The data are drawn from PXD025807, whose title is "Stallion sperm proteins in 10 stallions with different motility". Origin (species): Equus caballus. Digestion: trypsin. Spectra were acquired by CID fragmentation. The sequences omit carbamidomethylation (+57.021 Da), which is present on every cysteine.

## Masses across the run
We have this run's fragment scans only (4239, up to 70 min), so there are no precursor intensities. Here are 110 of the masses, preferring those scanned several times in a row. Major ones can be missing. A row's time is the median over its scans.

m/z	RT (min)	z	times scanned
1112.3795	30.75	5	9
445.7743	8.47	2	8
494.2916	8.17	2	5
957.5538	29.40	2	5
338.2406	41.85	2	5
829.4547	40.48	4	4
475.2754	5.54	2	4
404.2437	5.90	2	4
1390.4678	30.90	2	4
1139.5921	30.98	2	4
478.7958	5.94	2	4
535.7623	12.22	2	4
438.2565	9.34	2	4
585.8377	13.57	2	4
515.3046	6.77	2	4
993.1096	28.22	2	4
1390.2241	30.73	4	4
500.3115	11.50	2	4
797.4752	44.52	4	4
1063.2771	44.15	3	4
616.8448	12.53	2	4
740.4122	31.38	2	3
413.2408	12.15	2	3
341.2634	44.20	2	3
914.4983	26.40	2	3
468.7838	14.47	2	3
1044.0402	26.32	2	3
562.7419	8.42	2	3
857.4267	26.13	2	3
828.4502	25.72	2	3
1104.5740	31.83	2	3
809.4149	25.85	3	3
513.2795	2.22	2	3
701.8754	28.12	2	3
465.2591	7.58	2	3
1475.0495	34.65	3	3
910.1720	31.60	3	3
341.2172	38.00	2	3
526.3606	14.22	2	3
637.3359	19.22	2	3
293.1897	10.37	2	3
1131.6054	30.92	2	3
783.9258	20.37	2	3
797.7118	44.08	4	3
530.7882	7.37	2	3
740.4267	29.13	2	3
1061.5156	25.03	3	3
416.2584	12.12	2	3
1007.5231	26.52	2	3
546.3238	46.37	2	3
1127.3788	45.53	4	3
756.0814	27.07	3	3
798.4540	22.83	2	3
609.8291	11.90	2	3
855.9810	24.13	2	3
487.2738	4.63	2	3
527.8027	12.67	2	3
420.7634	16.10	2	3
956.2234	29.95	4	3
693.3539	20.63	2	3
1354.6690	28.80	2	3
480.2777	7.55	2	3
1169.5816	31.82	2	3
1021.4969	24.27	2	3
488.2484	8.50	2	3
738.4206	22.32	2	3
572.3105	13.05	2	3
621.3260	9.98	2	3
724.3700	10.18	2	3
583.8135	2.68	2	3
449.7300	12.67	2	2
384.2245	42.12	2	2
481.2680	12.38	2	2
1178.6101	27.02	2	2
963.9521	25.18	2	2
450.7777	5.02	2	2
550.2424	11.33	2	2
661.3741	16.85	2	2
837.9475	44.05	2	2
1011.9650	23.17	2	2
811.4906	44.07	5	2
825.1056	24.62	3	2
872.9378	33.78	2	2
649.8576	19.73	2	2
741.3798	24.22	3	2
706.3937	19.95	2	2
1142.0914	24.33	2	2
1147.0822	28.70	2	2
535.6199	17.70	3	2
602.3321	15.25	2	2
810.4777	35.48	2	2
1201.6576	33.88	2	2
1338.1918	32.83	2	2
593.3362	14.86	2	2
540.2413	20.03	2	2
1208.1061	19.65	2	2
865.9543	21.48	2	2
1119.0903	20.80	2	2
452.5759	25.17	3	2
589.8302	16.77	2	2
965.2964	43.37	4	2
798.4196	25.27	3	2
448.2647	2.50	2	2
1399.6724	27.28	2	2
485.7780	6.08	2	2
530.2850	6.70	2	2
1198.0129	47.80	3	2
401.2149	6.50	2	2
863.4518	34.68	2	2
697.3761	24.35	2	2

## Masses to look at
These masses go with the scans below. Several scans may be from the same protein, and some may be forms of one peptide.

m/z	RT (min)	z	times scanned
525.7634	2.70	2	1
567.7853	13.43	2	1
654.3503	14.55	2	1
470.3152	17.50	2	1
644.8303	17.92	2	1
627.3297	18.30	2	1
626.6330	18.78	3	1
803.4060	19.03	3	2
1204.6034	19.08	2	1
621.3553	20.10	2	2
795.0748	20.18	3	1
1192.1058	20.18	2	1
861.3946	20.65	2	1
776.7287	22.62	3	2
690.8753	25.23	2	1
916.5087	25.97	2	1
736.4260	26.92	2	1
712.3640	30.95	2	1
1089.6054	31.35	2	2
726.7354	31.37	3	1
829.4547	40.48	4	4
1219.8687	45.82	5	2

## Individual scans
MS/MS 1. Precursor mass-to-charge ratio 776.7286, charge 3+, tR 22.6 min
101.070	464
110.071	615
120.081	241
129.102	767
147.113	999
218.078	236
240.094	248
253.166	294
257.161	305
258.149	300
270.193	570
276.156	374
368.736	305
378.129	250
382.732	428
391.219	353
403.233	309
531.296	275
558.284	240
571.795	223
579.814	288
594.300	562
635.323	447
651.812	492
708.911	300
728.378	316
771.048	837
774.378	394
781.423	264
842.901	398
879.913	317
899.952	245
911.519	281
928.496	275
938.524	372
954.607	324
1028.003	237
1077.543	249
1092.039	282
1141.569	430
Interpreted peaks:
147.113  y1 +K
403.233  y4 +GAQ
531.296  y5 +Q
781.423  y7 +HI
391.219  y7 2+
928.496  y8 +F
594.300  y10 2+ +QM
651.812  y11 2+ +D
270.193  b2 +IR
382.732  b6 2+
911.519  b7 +F
1141.569  b9 +DD
635.323  b10 2+ +Q
774.378  b12 2+ +MF
842.901  b13 2+ +H
129.102  y1-H2O
257.161  y2-H2O
258.149  y2-NH3
253.166  b2-NH3
771.048  prec-NH3 3+
378.129  internal-FDD
101.070  immonium Q
110.071  immonium H
120.081  immonium F
Candidate peptides:
  IRPHIFFDDQMFHIQGAQK (prob. 0.99)
From: 5'-nucleotidase, cytosolic IB (NT5C1B, F7AJ59)

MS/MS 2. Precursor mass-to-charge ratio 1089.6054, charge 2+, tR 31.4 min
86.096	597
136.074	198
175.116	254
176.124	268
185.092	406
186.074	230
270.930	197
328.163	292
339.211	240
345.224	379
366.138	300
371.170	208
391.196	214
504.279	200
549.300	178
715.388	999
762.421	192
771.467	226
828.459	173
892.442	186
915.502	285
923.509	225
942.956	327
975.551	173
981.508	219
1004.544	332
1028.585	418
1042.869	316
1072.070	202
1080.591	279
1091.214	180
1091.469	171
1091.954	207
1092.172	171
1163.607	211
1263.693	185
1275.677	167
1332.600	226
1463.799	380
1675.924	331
Interpreted peaks:
175.116  y1 +R
345.224  y3 +LG
715.388  y6 +PCI
915.502  y8 +SI
1028.585  y9 +L
1004.544  y17 2+
391.196  b4
504.279  b5 +I
1263.693  b11
1463.799  b13 +SI
1080.591  prec-H2O 2+
371.170  internal-IPC
86.096  immonium L/I
136.074  immonium Y
Candidate peptides:
  GLYGIKEEIFLSIPCILGR (prob. 0.90)
From: L-lactate dehydrogenase (LDHC, A0A5F5PIH4)

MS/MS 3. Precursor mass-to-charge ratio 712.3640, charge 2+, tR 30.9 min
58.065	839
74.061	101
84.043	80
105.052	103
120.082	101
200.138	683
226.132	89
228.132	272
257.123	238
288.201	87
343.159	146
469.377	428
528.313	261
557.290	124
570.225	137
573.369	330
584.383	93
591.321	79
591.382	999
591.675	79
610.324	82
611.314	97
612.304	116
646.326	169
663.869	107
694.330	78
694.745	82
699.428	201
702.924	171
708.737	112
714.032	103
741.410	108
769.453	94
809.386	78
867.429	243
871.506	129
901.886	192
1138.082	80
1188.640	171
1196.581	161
Interpreted peaks:
288.201  y2 +LR
570.225  y4 +S[Phospho]D
867.429  y7 +AII
1196.581  y10 +DLT
228.132  b2 +NI
343.159  b3 +D
557.290  b5 +LT
741.410  b7 +AI
769.453  y7-H3PO4
646.326  y11-H2O 2+
200.138  a2
74.061  immonium T
Candidate peptides:
  NIDLTAIIS[Phospho]DLR (prob. 0.90)
From: Outer dense fiber protein 2 (ODF2, A0A3Q2H439)

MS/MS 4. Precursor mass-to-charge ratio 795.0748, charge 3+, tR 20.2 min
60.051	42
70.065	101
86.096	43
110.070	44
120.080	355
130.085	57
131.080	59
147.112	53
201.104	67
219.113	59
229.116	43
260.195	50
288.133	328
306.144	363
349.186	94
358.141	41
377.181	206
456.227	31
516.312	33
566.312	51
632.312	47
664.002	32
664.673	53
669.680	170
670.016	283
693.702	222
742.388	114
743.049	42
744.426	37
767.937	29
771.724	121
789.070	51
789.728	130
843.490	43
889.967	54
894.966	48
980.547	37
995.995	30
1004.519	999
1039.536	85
Interpreted peaks:
147.112  y1 +K
260.195  y2 +L
516.312  y4 +QQ
744.426  y6 +EV
843.490  y7 +V
980.547  y8 +H
767.937  y13 2+
889.967  y15 2+ +ED
1039.536  y18 2+ +APM
306.144  b3 +ASF
377.181  b4 +A
130.085  y1-NH3
288.133  b3-H2O
456.227  b5-H2O
131.080  a2
349.186  a4
789.070  prec-H2O 3+
219.113  internal-FA
229.116  internal-VE
358.141  internal-PME
70.065  immonium P
86.096  immonium L/I
110.070  immonium H
120.080  immonium F
Candidate peptides:
  ASFAPMEDKLNQAHVEVQQLK (prob. 0.99)
From: Outer dense fiber protein 2 (ODF2, A0A3Q2H439)

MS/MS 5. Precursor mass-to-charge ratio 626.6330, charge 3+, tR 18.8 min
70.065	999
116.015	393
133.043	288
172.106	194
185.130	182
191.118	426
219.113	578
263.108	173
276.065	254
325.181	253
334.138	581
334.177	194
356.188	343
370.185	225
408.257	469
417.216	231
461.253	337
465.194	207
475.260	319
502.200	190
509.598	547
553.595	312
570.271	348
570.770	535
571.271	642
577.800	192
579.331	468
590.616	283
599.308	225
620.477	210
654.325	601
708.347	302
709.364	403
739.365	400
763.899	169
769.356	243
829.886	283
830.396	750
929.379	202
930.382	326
Interpreted peaks:
654.325  y5
769.356  y6 +D
929.379  y7 +C
465.194  y7 2+
570.271  y9 2+ +PL
579.331  b5
739.365  b6 +C
370.185  b6 2+
475.260  b8 2+ +PL
461.253  b4-NH3
70.065  immonium P
133.043  immonium C(cam)
Candidate peptides:
  RHLATCPLCDFCSLK (prob. 0.90)
From: Acrosin-binding protein (ACRBP, A0A9L0R2I4)

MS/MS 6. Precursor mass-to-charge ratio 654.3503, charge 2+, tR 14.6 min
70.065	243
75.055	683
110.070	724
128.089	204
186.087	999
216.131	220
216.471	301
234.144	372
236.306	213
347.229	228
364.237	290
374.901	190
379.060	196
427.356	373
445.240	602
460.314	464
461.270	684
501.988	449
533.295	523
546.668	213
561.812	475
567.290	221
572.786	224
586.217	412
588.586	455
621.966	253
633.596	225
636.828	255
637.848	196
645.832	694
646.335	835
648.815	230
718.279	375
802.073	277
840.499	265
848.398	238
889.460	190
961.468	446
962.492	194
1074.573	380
Interpreted peaks:
234.144  y2 +SK
347.229  y3 +L
460.314  y4 +L
533.295  y9 2+
561.812  y10 2+ +G
186.087  b2 +GQ
848.398  b8
961.468  b9 +L
1074.573  b10 +L
216.131  y2-H2O
718.279  b7-NH3
572.786  b11-NH3 2+
645.832  prec-NH3 2+
364.237  internal-HIL
70.065  immonium P
110.070  immonium H
646.335  prec-NH3 2+ iso1
Candidate peptides:
  GQGPEEHILLSK (prob. 0.90)
From: SPATA31-like domain-containing protein (A0A5F5PL06)

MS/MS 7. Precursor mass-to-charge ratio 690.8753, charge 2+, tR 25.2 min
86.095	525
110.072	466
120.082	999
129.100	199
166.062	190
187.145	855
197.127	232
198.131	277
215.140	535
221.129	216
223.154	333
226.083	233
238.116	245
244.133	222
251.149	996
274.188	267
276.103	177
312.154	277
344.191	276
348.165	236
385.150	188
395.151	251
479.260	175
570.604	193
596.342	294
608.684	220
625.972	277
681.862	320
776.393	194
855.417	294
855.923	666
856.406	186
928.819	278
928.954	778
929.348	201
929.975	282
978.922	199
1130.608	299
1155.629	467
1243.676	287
Interpreted peaks:
274.188  y2 +VR
1130.608  y10
1243.676  y11 +L
251.149  b2 +HL
479.260  b4 +DL
348.165  b3-H2O
776.393  b7-H2O
223.154  a2
681.862  prec-H2O 2+
86.095  immonium L/I
110.072  immonium H
Candidate peptides:
  HLDLDSIIAEVR (prob. 0.90)
From: IF rod domain-containing protein (F7BP93)

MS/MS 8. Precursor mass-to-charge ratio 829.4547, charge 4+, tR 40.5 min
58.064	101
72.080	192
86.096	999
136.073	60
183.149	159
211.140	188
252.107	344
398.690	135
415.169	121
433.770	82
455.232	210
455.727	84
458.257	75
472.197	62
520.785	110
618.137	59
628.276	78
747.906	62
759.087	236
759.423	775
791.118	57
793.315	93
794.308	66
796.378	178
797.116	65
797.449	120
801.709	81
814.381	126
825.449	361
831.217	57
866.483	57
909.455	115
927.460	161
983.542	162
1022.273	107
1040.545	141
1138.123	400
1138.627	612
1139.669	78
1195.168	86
Interpreted peaks:
866.483  y7
983.542  y16 2+
1138.123  y19 2+ +PIV
759.087  y19 3+
252.107  b2 +NH
415.169  b3 +Y
472.197  b4 +G
628.276  b6 +GV
814.381  b8 +VS
927.460  b9 +L
1040.545  b10 +I
520.785  b10 2+
796.378  b8-H2O
398.690  b8-H2O 2+
909.455  b9-H2O
455.232  b9-H2O 2+
455.727  b9-NH3 2+
458.257  internal-SEKL
72.080  immonium V
86.096  immonium L/I
136.073  immonium Y
1138.627  y19 2+ iso1
Candidate peptides:
  NHYGGVVSLIPIVLDLMKEWIAHSEKLPR (prob. 0.90)
From: Sperm acrosome associated 9 (SPACA9, A0A5F5Q2M0)

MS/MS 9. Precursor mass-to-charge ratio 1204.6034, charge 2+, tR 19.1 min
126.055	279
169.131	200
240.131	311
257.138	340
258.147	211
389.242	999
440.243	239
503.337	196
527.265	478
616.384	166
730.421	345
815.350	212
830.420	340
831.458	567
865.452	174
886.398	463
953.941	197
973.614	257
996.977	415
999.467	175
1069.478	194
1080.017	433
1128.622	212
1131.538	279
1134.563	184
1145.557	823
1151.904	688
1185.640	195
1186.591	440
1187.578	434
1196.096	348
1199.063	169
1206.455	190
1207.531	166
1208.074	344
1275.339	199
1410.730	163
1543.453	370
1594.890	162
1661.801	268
Interpreted peaks:
389.242  y3 +LEK
730.421  y6 +NNL
831.458  y7 +T
1128.622  y10 +TPV
1185.640  y11 +G
815.350  b6
886.398  b7 +A
999.467  b8 +L
953.941  b17 2+
1131.538  b20 2+ +LLE
258.147  y2-H2O
1661.801  b15-NH3
1196.096  prec-NH3 2+
Candidate peptides:
  LCQHFEALHSGTPVTNNLLEK (prob. 0.98)
From: Sperm acrosome associated 9 (SPACA9, A0A5F5Q2M0)

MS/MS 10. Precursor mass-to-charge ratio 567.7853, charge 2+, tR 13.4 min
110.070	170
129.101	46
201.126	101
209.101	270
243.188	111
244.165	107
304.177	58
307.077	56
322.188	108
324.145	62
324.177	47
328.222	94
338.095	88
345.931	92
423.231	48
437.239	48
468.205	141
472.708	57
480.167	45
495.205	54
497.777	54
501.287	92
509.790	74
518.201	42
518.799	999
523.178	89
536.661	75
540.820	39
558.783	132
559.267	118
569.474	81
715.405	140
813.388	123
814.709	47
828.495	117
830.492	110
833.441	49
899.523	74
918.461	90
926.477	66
Interpreted peaks:
813.388  y7
926.477  y8 +I
209.101  b2 +HA
322.188  b3 +I
423.231  b4 +T
304.177  b6 2+ +IA
501.287  y5-H3PO4
715.405  y7-H3PO4
828.495  y8-H3PO4
899.523  y9-H3PO4
518.799  prec-H3PO4 2+
558.783  prec-H2O 2+
559.267  prec-NH3 2+
328.222  internal-ITI
110.070  immonium H
Candidate peptides:
  HAITIAVS[Phospho]SR (prob. 0.45)
  HAITIAVSS[Phospho]R (prob. 0.30)
Positional isomers that this scan does not fully resolve.
From: 5'-nucleotidase, cytosolic IB (NT5C1B, F7AJ59), if the peptide is right

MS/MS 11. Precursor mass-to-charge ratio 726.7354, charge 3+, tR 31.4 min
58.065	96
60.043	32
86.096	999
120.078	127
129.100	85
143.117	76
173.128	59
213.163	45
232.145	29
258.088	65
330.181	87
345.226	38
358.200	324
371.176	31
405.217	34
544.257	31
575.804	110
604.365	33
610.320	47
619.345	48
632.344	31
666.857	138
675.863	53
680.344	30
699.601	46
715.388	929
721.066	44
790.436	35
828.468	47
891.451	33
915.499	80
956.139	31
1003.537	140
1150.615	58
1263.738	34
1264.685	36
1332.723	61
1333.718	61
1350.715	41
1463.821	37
The same neutral mass as scan 2, in a different charge state and at about the same time. The peaks in common include scan 2's b13, y3, y6 and y8.
Interpreted peaks:
232.145  y2 +GR
345.226  y3 +L
715.388  y6 +PCI
358.200  y6 2+
828.468  y7 +I
915.499  y8 +S
1003.537  b9
1150.615  b10 +F
575.804  b10 2+
632.344  b11 2+ +L
1350.715  b12 +S
675.863  b12 2+
1463.821  b13 +I
1332.723  b12-H2O
1333.718  b12-NH3
666.857  b12-H2O 2+
143.117  a2
721.066  prec-NH3 3+
258.088  internal-PC
60.043  immonium S
86.096  immonium L/I
120.078  immonium F
Candidate peptides:
  GLYGIKEEIFLSIPCILGR (prob. 0.90)
From: L-lactate dehydrogenase (LDHC, A0A5F5PIH4)

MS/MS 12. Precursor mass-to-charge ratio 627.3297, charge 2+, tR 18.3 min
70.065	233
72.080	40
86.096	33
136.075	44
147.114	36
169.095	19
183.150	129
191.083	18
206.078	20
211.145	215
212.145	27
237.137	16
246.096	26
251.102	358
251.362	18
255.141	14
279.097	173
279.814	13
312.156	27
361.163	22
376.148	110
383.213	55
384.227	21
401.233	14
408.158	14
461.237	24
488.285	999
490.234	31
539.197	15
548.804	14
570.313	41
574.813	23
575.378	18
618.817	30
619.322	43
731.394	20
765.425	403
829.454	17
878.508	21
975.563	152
Interpreted peaks:
147.114  y1 +K
765.425  y7
383.213  y7 2+
878.508  y8 +L
975.563  y9 +P
488.285  y9 2+
279.097  b2 +DY
376.148  b3 +P
251.102  a2
618.817  prec-NH3 2+
183.150  internal-PL-CO
211.145  internal-PL
237.137  internal-HV
312.156  internal-PDV
619.322  internal-PDVAHV
70.065  immonium P
72.080  immonium V
86.096  immonium L/I
136.075  immonium Y
Candidate peptides:
  DYPLPDVAHVK (prob. 0.90)
From: Cytochrome c oxidase subunit 4 isoform 1, mitochondrial (COX4I1, F6ZKC8)

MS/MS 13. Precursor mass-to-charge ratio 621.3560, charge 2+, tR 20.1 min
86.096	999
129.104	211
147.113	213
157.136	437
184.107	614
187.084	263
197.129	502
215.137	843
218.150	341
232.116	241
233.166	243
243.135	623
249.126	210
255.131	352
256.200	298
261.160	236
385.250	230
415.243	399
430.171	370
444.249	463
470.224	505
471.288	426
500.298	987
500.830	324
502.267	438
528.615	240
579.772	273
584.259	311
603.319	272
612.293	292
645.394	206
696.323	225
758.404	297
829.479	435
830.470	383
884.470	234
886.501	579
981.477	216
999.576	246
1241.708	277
Interpreted peaks:
147.113  y1 +K
218.150  y2 +A
645.394  y6
829.479  y8 +PS
415.243  y8 2+
886.501  y9 +G
999.576  y10 +L
500.298  y10 2+
243.135  b2 +EL
215.137  a2
1241.708  prec
86.096  immonium L/I
Candidate peptides:
  ELLGPSNSLLAK (prob. 0.99)
From: Nucleoside diphosphate kinase homolog 5 (NME5, F7C752)

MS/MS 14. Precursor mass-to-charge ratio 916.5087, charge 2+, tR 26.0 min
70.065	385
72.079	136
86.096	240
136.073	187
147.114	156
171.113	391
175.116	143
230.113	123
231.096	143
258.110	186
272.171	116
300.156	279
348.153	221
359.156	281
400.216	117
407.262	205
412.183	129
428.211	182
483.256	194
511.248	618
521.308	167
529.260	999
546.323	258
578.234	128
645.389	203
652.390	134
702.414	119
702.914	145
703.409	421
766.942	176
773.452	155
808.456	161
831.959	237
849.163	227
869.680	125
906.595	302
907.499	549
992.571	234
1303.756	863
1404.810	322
Interpreted peaks:
147.114  y1 +K
546.323  y5
645.389  y6 +V
808.456  y7 +Y
992.571  y9 +AL
1303.756  y12 +PLT
652.390  y12 2+
1404.810  y13 +T
702.914  y13 2+
766.942  y14 2+ +Q
171.113  b2 +VA
300.156  b3 +E
428.211  b4 +Q
529.260  b5 +T
511.248  b5-H2O
400.216  a4
907.499  prec-H2O 2+
230.113  internal-QT
258.110  internal-EQ
359.156  internal-EQT
70.065  immonium P
72.079  immonium V
86.096  immonium L/I
136.073  immonium Y
Candidate peptides:
  VAEQTPLTALYVANLTK (prob. 0.99)
From: Aldehyde dehydrogenase, mitochondrial (ALDH2, P12762)

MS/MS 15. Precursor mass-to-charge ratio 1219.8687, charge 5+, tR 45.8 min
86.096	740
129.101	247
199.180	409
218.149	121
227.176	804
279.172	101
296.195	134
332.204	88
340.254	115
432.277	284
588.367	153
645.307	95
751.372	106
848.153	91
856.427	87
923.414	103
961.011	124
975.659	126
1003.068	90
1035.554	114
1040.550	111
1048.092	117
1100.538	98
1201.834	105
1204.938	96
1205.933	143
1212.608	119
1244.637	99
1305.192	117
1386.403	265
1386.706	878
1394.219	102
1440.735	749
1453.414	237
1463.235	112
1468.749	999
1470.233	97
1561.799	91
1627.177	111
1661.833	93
Interpreted peaks: no assignments
Candidate peptides: no peptide assigned

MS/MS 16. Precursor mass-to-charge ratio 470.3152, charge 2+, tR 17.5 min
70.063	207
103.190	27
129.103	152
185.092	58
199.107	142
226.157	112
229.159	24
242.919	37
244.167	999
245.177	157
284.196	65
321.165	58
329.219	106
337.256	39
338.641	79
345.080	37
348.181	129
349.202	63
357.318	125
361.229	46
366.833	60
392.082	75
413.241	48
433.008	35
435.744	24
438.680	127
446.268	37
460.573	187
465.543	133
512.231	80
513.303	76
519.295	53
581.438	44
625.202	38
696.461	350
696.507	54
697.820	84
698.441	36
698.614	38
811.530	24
Interpreted peaks:
244.167  y2 +PK
698.441  y6
811.530  y7 +L
581.438  b5
696.461  b6 +D
129.103  y1-H2O
226.157  y2-H2O
337.256  b3-H2O
70.063  immonium P
Candidate peptides:
  KLIILDPK (prob. 0.98)
From: Calcium/calmodulin-dependent protein kinase type IV (CAMK4, A0A9L0R0N9)

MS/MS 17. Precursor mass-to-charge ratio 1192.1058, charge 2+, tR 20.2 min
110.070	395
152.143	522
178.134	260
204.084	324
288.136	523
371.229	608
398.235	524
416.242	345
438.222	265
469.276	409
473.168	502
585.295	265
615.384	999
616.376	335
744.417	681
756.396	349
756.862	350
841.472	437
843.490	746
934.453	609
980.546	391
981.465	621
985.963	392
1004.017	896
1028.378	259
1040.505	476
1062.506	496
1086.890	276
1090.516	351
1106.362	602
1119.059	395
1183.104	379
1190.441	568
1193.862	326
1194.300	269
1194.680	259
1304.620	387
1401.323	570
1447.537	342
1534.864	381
The same neutral mass as scan 4, at another charge and at about the same time. Recurring here: scan 4's y6, y7 and y8.
Interpreted peaks:
615.384  y5
744.417  y6 +E
843.490  y7 +V
980.546  y8 +H
1534.864  y13
1004.017  y17 2+
1090.516  b10
934.453  b17 2+
1062.506  b19 2+ +QQ
1119.059  b20 2+ +L
371.229  y3-NH3
288.136  b3-H2O
1183.104  prec-H2O 2+
469.276  internal-VQQL
473.168  internal-PMED
110.070  immonium H
Candidate peptides:
  ASFAPMEDKLNQAHVEVQQLK (prob. 0.99)
From: Outer dense fiber protein 2 (ODF2, A0A3Q2H439)

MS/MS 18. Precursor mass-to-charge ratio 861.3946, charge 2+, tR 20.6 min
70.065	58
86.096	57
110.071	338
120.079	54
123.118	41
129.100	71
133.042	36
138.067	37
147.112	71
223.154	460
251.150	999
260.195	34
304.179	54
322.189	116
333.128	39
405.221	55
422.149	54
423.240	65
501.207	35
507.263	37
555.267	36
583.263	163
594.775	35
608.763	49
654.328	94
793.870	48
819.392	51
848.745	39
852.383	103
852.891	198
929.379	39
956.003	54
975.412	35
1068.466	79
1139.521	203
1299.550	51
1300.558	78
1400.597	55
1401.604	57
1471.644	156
Relative to scan 5, the neutral mass is about 156.10 Da lighter. The peaks in common include that scan's y5 and y7. Shifted by that mass: scan 5's b5 to 423.240 (b4 here), b6 to 583.263 (b5 here).
Interpreted peaks:
147.112  y1 +K
260.195  y2 +L
507.263  y4 +CS
654.328  y5 +F
929.379  y7 +CD
1139.521  y9 +PL
1299.550  y10 +C
1400.597  y11 +T
1471.644  y12 +A
251.150  b2 +HL
322.189  b3 +A
423.240  b4 +T
583.263  b5 +C
1068.466  b9
304.179  b3-H2O
405.221  b4-H2O
223.154  a2
555.267  a5
852.383  prec-H2O 2+
852.891  prec-NH3 2+
70.065  immonium P
86.096  immonium L/I
110.071  immonium H
120.079  immonium F
133.042  immonium C(cam)
1300.558  y10 iso1
1401.604  y11 iso1
Candidate peptides:
  HLATCPLCDFCSLK (prob. 0.99)
From: Acrosin-binding protein (ACRBP, A0A9L0R2I4)

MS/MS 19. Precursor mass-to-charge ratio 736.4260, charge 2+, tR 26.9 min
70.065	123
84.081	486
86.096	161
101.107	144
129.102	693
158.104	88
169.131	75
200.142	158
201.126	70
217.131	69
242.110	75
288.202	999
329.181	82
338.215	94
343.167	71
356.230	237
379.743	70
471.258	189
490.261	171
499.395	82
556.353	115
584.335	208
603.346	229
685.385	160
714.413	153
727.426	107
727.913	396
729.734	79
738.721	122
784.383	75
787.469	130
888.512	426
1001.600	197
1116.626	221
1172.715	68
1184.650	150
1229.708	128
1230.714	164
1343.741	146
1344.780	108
Interpreted peaks:
288.202  y2 +LR
490.261  y4 +SD
603.346  y5 +I
787.469  y7 +AI
888.512  y8 +T
1001.600  y9 +L
1116.626  y10 +D
1229.708  y11 +I
1343.741  y12 +N
356.230  b3 +KNI
471.258  b4 +D
584.335  b5 +L
685.385  b6 +T
1184.650  b11
338.215  b3-H2O
101.107  a1
727.426  prec-H2O 2+
727.913  prec-NH3 2+
84.081  immonium K-NH3
86.096  immonium L/I
1230.714  y11 iso1
Candidate peptides:
  KNIDLTAIISDLR (prob. 0.99)
From: Outer dense fiber protein 2 (ODF2, A0A3Q2H439)

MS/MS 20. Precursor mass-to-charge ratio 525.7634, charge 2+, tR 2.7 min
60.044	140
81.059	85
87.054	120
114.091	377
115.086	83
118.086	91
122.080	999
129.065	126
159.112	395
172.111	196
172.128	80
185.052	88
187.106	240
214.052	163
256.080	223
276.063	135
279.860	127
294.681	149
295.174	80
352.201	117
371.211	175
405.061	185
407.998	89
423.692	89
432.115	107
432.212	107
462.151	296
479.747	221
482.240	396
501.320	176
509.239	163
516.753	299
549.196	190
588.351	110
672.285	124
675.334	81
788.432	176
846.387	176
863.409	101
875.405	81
Interpreted peaks:
501.320  y4
588.351  y5 +S
294.681  y5 2+
352.201  y6 2+ +D
863.409  y7 +C
432.212  y7 2+
187.106  b2 +SV
549.196  b5 +CDS
875.405  b8 +LGR
371.211  y3-NH3
846.387  y7-NH3
423.692  y7-NH3 2+
60.044  a1
159.112  a2
516.753  prec-NH3 2+
Candidate peptides:
  SVCDSLGRR isolated at M+1 (prob. 0.99)
From: Acrosin-binding protein (ACRBP, A0A9L0R2I4)

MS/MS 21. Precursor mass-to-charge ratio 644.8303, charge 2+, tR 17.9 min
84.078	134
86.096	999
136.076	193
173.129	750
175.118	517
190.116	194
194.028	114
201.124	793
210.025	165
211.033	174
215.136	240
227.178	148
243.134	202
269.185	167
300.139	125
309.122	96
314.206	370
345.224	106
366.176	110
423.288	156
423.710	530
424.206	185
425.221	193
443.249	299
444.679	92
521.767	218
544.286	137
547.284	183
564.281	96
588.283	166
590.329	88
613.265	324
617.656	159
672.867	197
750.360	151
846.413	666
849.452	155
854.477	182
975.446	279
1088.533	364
Interpreted peaks:
175.118  y1 +R
345.224  y3 +GL
547.284  y5 +SD
846.413  y8 +PMA
423.710  y8 2+
975.446  y9 +E
1088.533  y10 +I
201.124  b2 +TV
314.206  b3 +I
443.249  b4 +E
366.176  y7-H2O 2+
173.129  a2
243.134  internal-IE
300.139  internal-PMA
86.096  immonium L/I
Candidate peptides:
  TVIEPMASDGLR (prob. 0.99)
From: Calcium-transporting ATPase (ATP2B4, F7B024)

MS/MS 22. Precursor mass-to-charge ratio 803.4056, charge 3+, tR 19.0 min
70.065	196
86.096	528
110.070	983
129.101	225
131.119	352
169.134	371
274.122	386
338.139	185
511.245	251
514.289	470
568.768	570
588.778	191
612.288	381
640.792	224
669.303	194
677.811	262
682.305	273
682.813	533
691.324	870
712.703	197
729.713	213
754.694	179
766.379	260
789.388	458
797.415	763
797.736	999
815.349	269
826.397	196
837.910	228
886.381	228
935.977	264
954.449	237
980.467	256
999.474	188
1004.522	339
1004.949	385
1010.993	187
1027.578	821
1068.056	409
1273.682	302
The same neutral mass as scan 9, in a different charge state and at about the same time. The peaks in common include scan 9's b6, b7 and b8.
Interpreted peaks:
1027.578  y9
514.289  y9 2+
1068.056  y19 2+
274.122  b2 +LC
815.349  b6
886.381  b7 +A
999.474  b8 +L
568.768  b9 2+ +H
612.288  b10 2+ +S
640.792  b11 2+ +G
691.324  b12 2+ +T
789.388  b14 2+ +PV
129.101  y1-H2O
682.305  b12-H2O 2+
682.813  b12-NH3 2+
797.415  prec-H2O 3+
797.736  prec-NH3 3+
70.065  immonium P
86.096  immonium L/I
110.070  immonium H
Candidate peptides:
  LCQHFEALHSGTPVTNNLLEK (prob. 0.90)
From: Sperm acrosome associated 9 (SPACA9, A0A5F5Q2M0)

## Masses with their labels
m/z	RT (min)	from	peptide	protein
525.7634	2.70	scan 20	SVCDSLGRR isolated at M+1	ACRBP
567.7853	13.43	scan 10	HAITIAVS[Phospho]SR (only a guess)	NT5C1B, if the peptide is right
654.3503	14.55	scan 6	GQGPEEHILLSK	SPATA31-like domain-containing protein (A0A5F5PL06)
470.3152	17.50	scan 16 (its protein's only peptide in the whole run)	KLIILDPK	CAMK4 (rests on one peptide)
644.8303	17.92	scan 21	TVIEPMASDGLR	ATP2B4
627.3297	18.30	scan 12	DYPLPDVAHVK	COX4I1
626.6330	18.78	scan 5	RHLATCPLCDFCSLK	ACRBP
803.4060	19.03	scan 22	LCQHFEALHSGTPVTNNLLEK	SPACA9
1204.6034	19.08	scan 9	LCQHFEALHSGTPVTNNLLEK	SPACA9
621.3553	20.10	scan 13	ELLGPSNSLLAK	NME5
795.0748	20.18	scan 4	ASFAPMEDKLNQAHVEVQQLK	ODF2
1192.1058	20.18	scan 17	ASFAPMEDKLNQAHVEVQQLK	ODF2
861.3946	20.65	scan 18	HLATCPLCDFCSLK	ACRBP
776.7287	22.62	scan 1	IRPHIFFDDQMFHIQGAQK	NT5C1B
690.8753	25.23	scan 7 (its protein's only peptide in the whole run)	HLDLDSIIAEVR	IF rod domain-containing protein (F7BP93) (rests on one peptide)
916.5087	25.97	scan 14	VAEQTPLTALYVANLTK	ALDH2
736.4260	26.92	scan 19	KNIDLTAIISDLR	ODF2
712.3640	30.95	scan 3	NIDLTAIIS[Phospho]DLR	ODF2
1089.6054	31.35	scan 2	GLYGIKEEIFLSIPCILGR	LDHC
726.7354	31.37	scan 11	GLYGIKEEIFLSIPCILGR	LDHC
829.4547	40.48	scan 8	NHYGGVVSLIPIVLDLMKEWIAHSEKLPR	SPACA9
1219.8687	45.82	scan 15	not assigned	-

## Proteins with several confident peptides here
- Scans 3, 4, 17 and 19: 3 peptides of Outer dense fiber protein 2 (ODF2, A0A3Q2H439). These scans cover residues 596-616 and 706-718 of its 912 residues.
- Scans 5, 18 and 20: 3 peptides of Acrosin-binding protein (ACRBP, A0A9L0R2I4). These scans cover residues 492-514 of its 676 residues.
- Scans 8, 9 and 22: 2 peptides of Sperm acrosome associated 9 (SPACA9, A0A5F5Q2M0). These scans cover residues 79-99 and 132-160 of its 168 residues.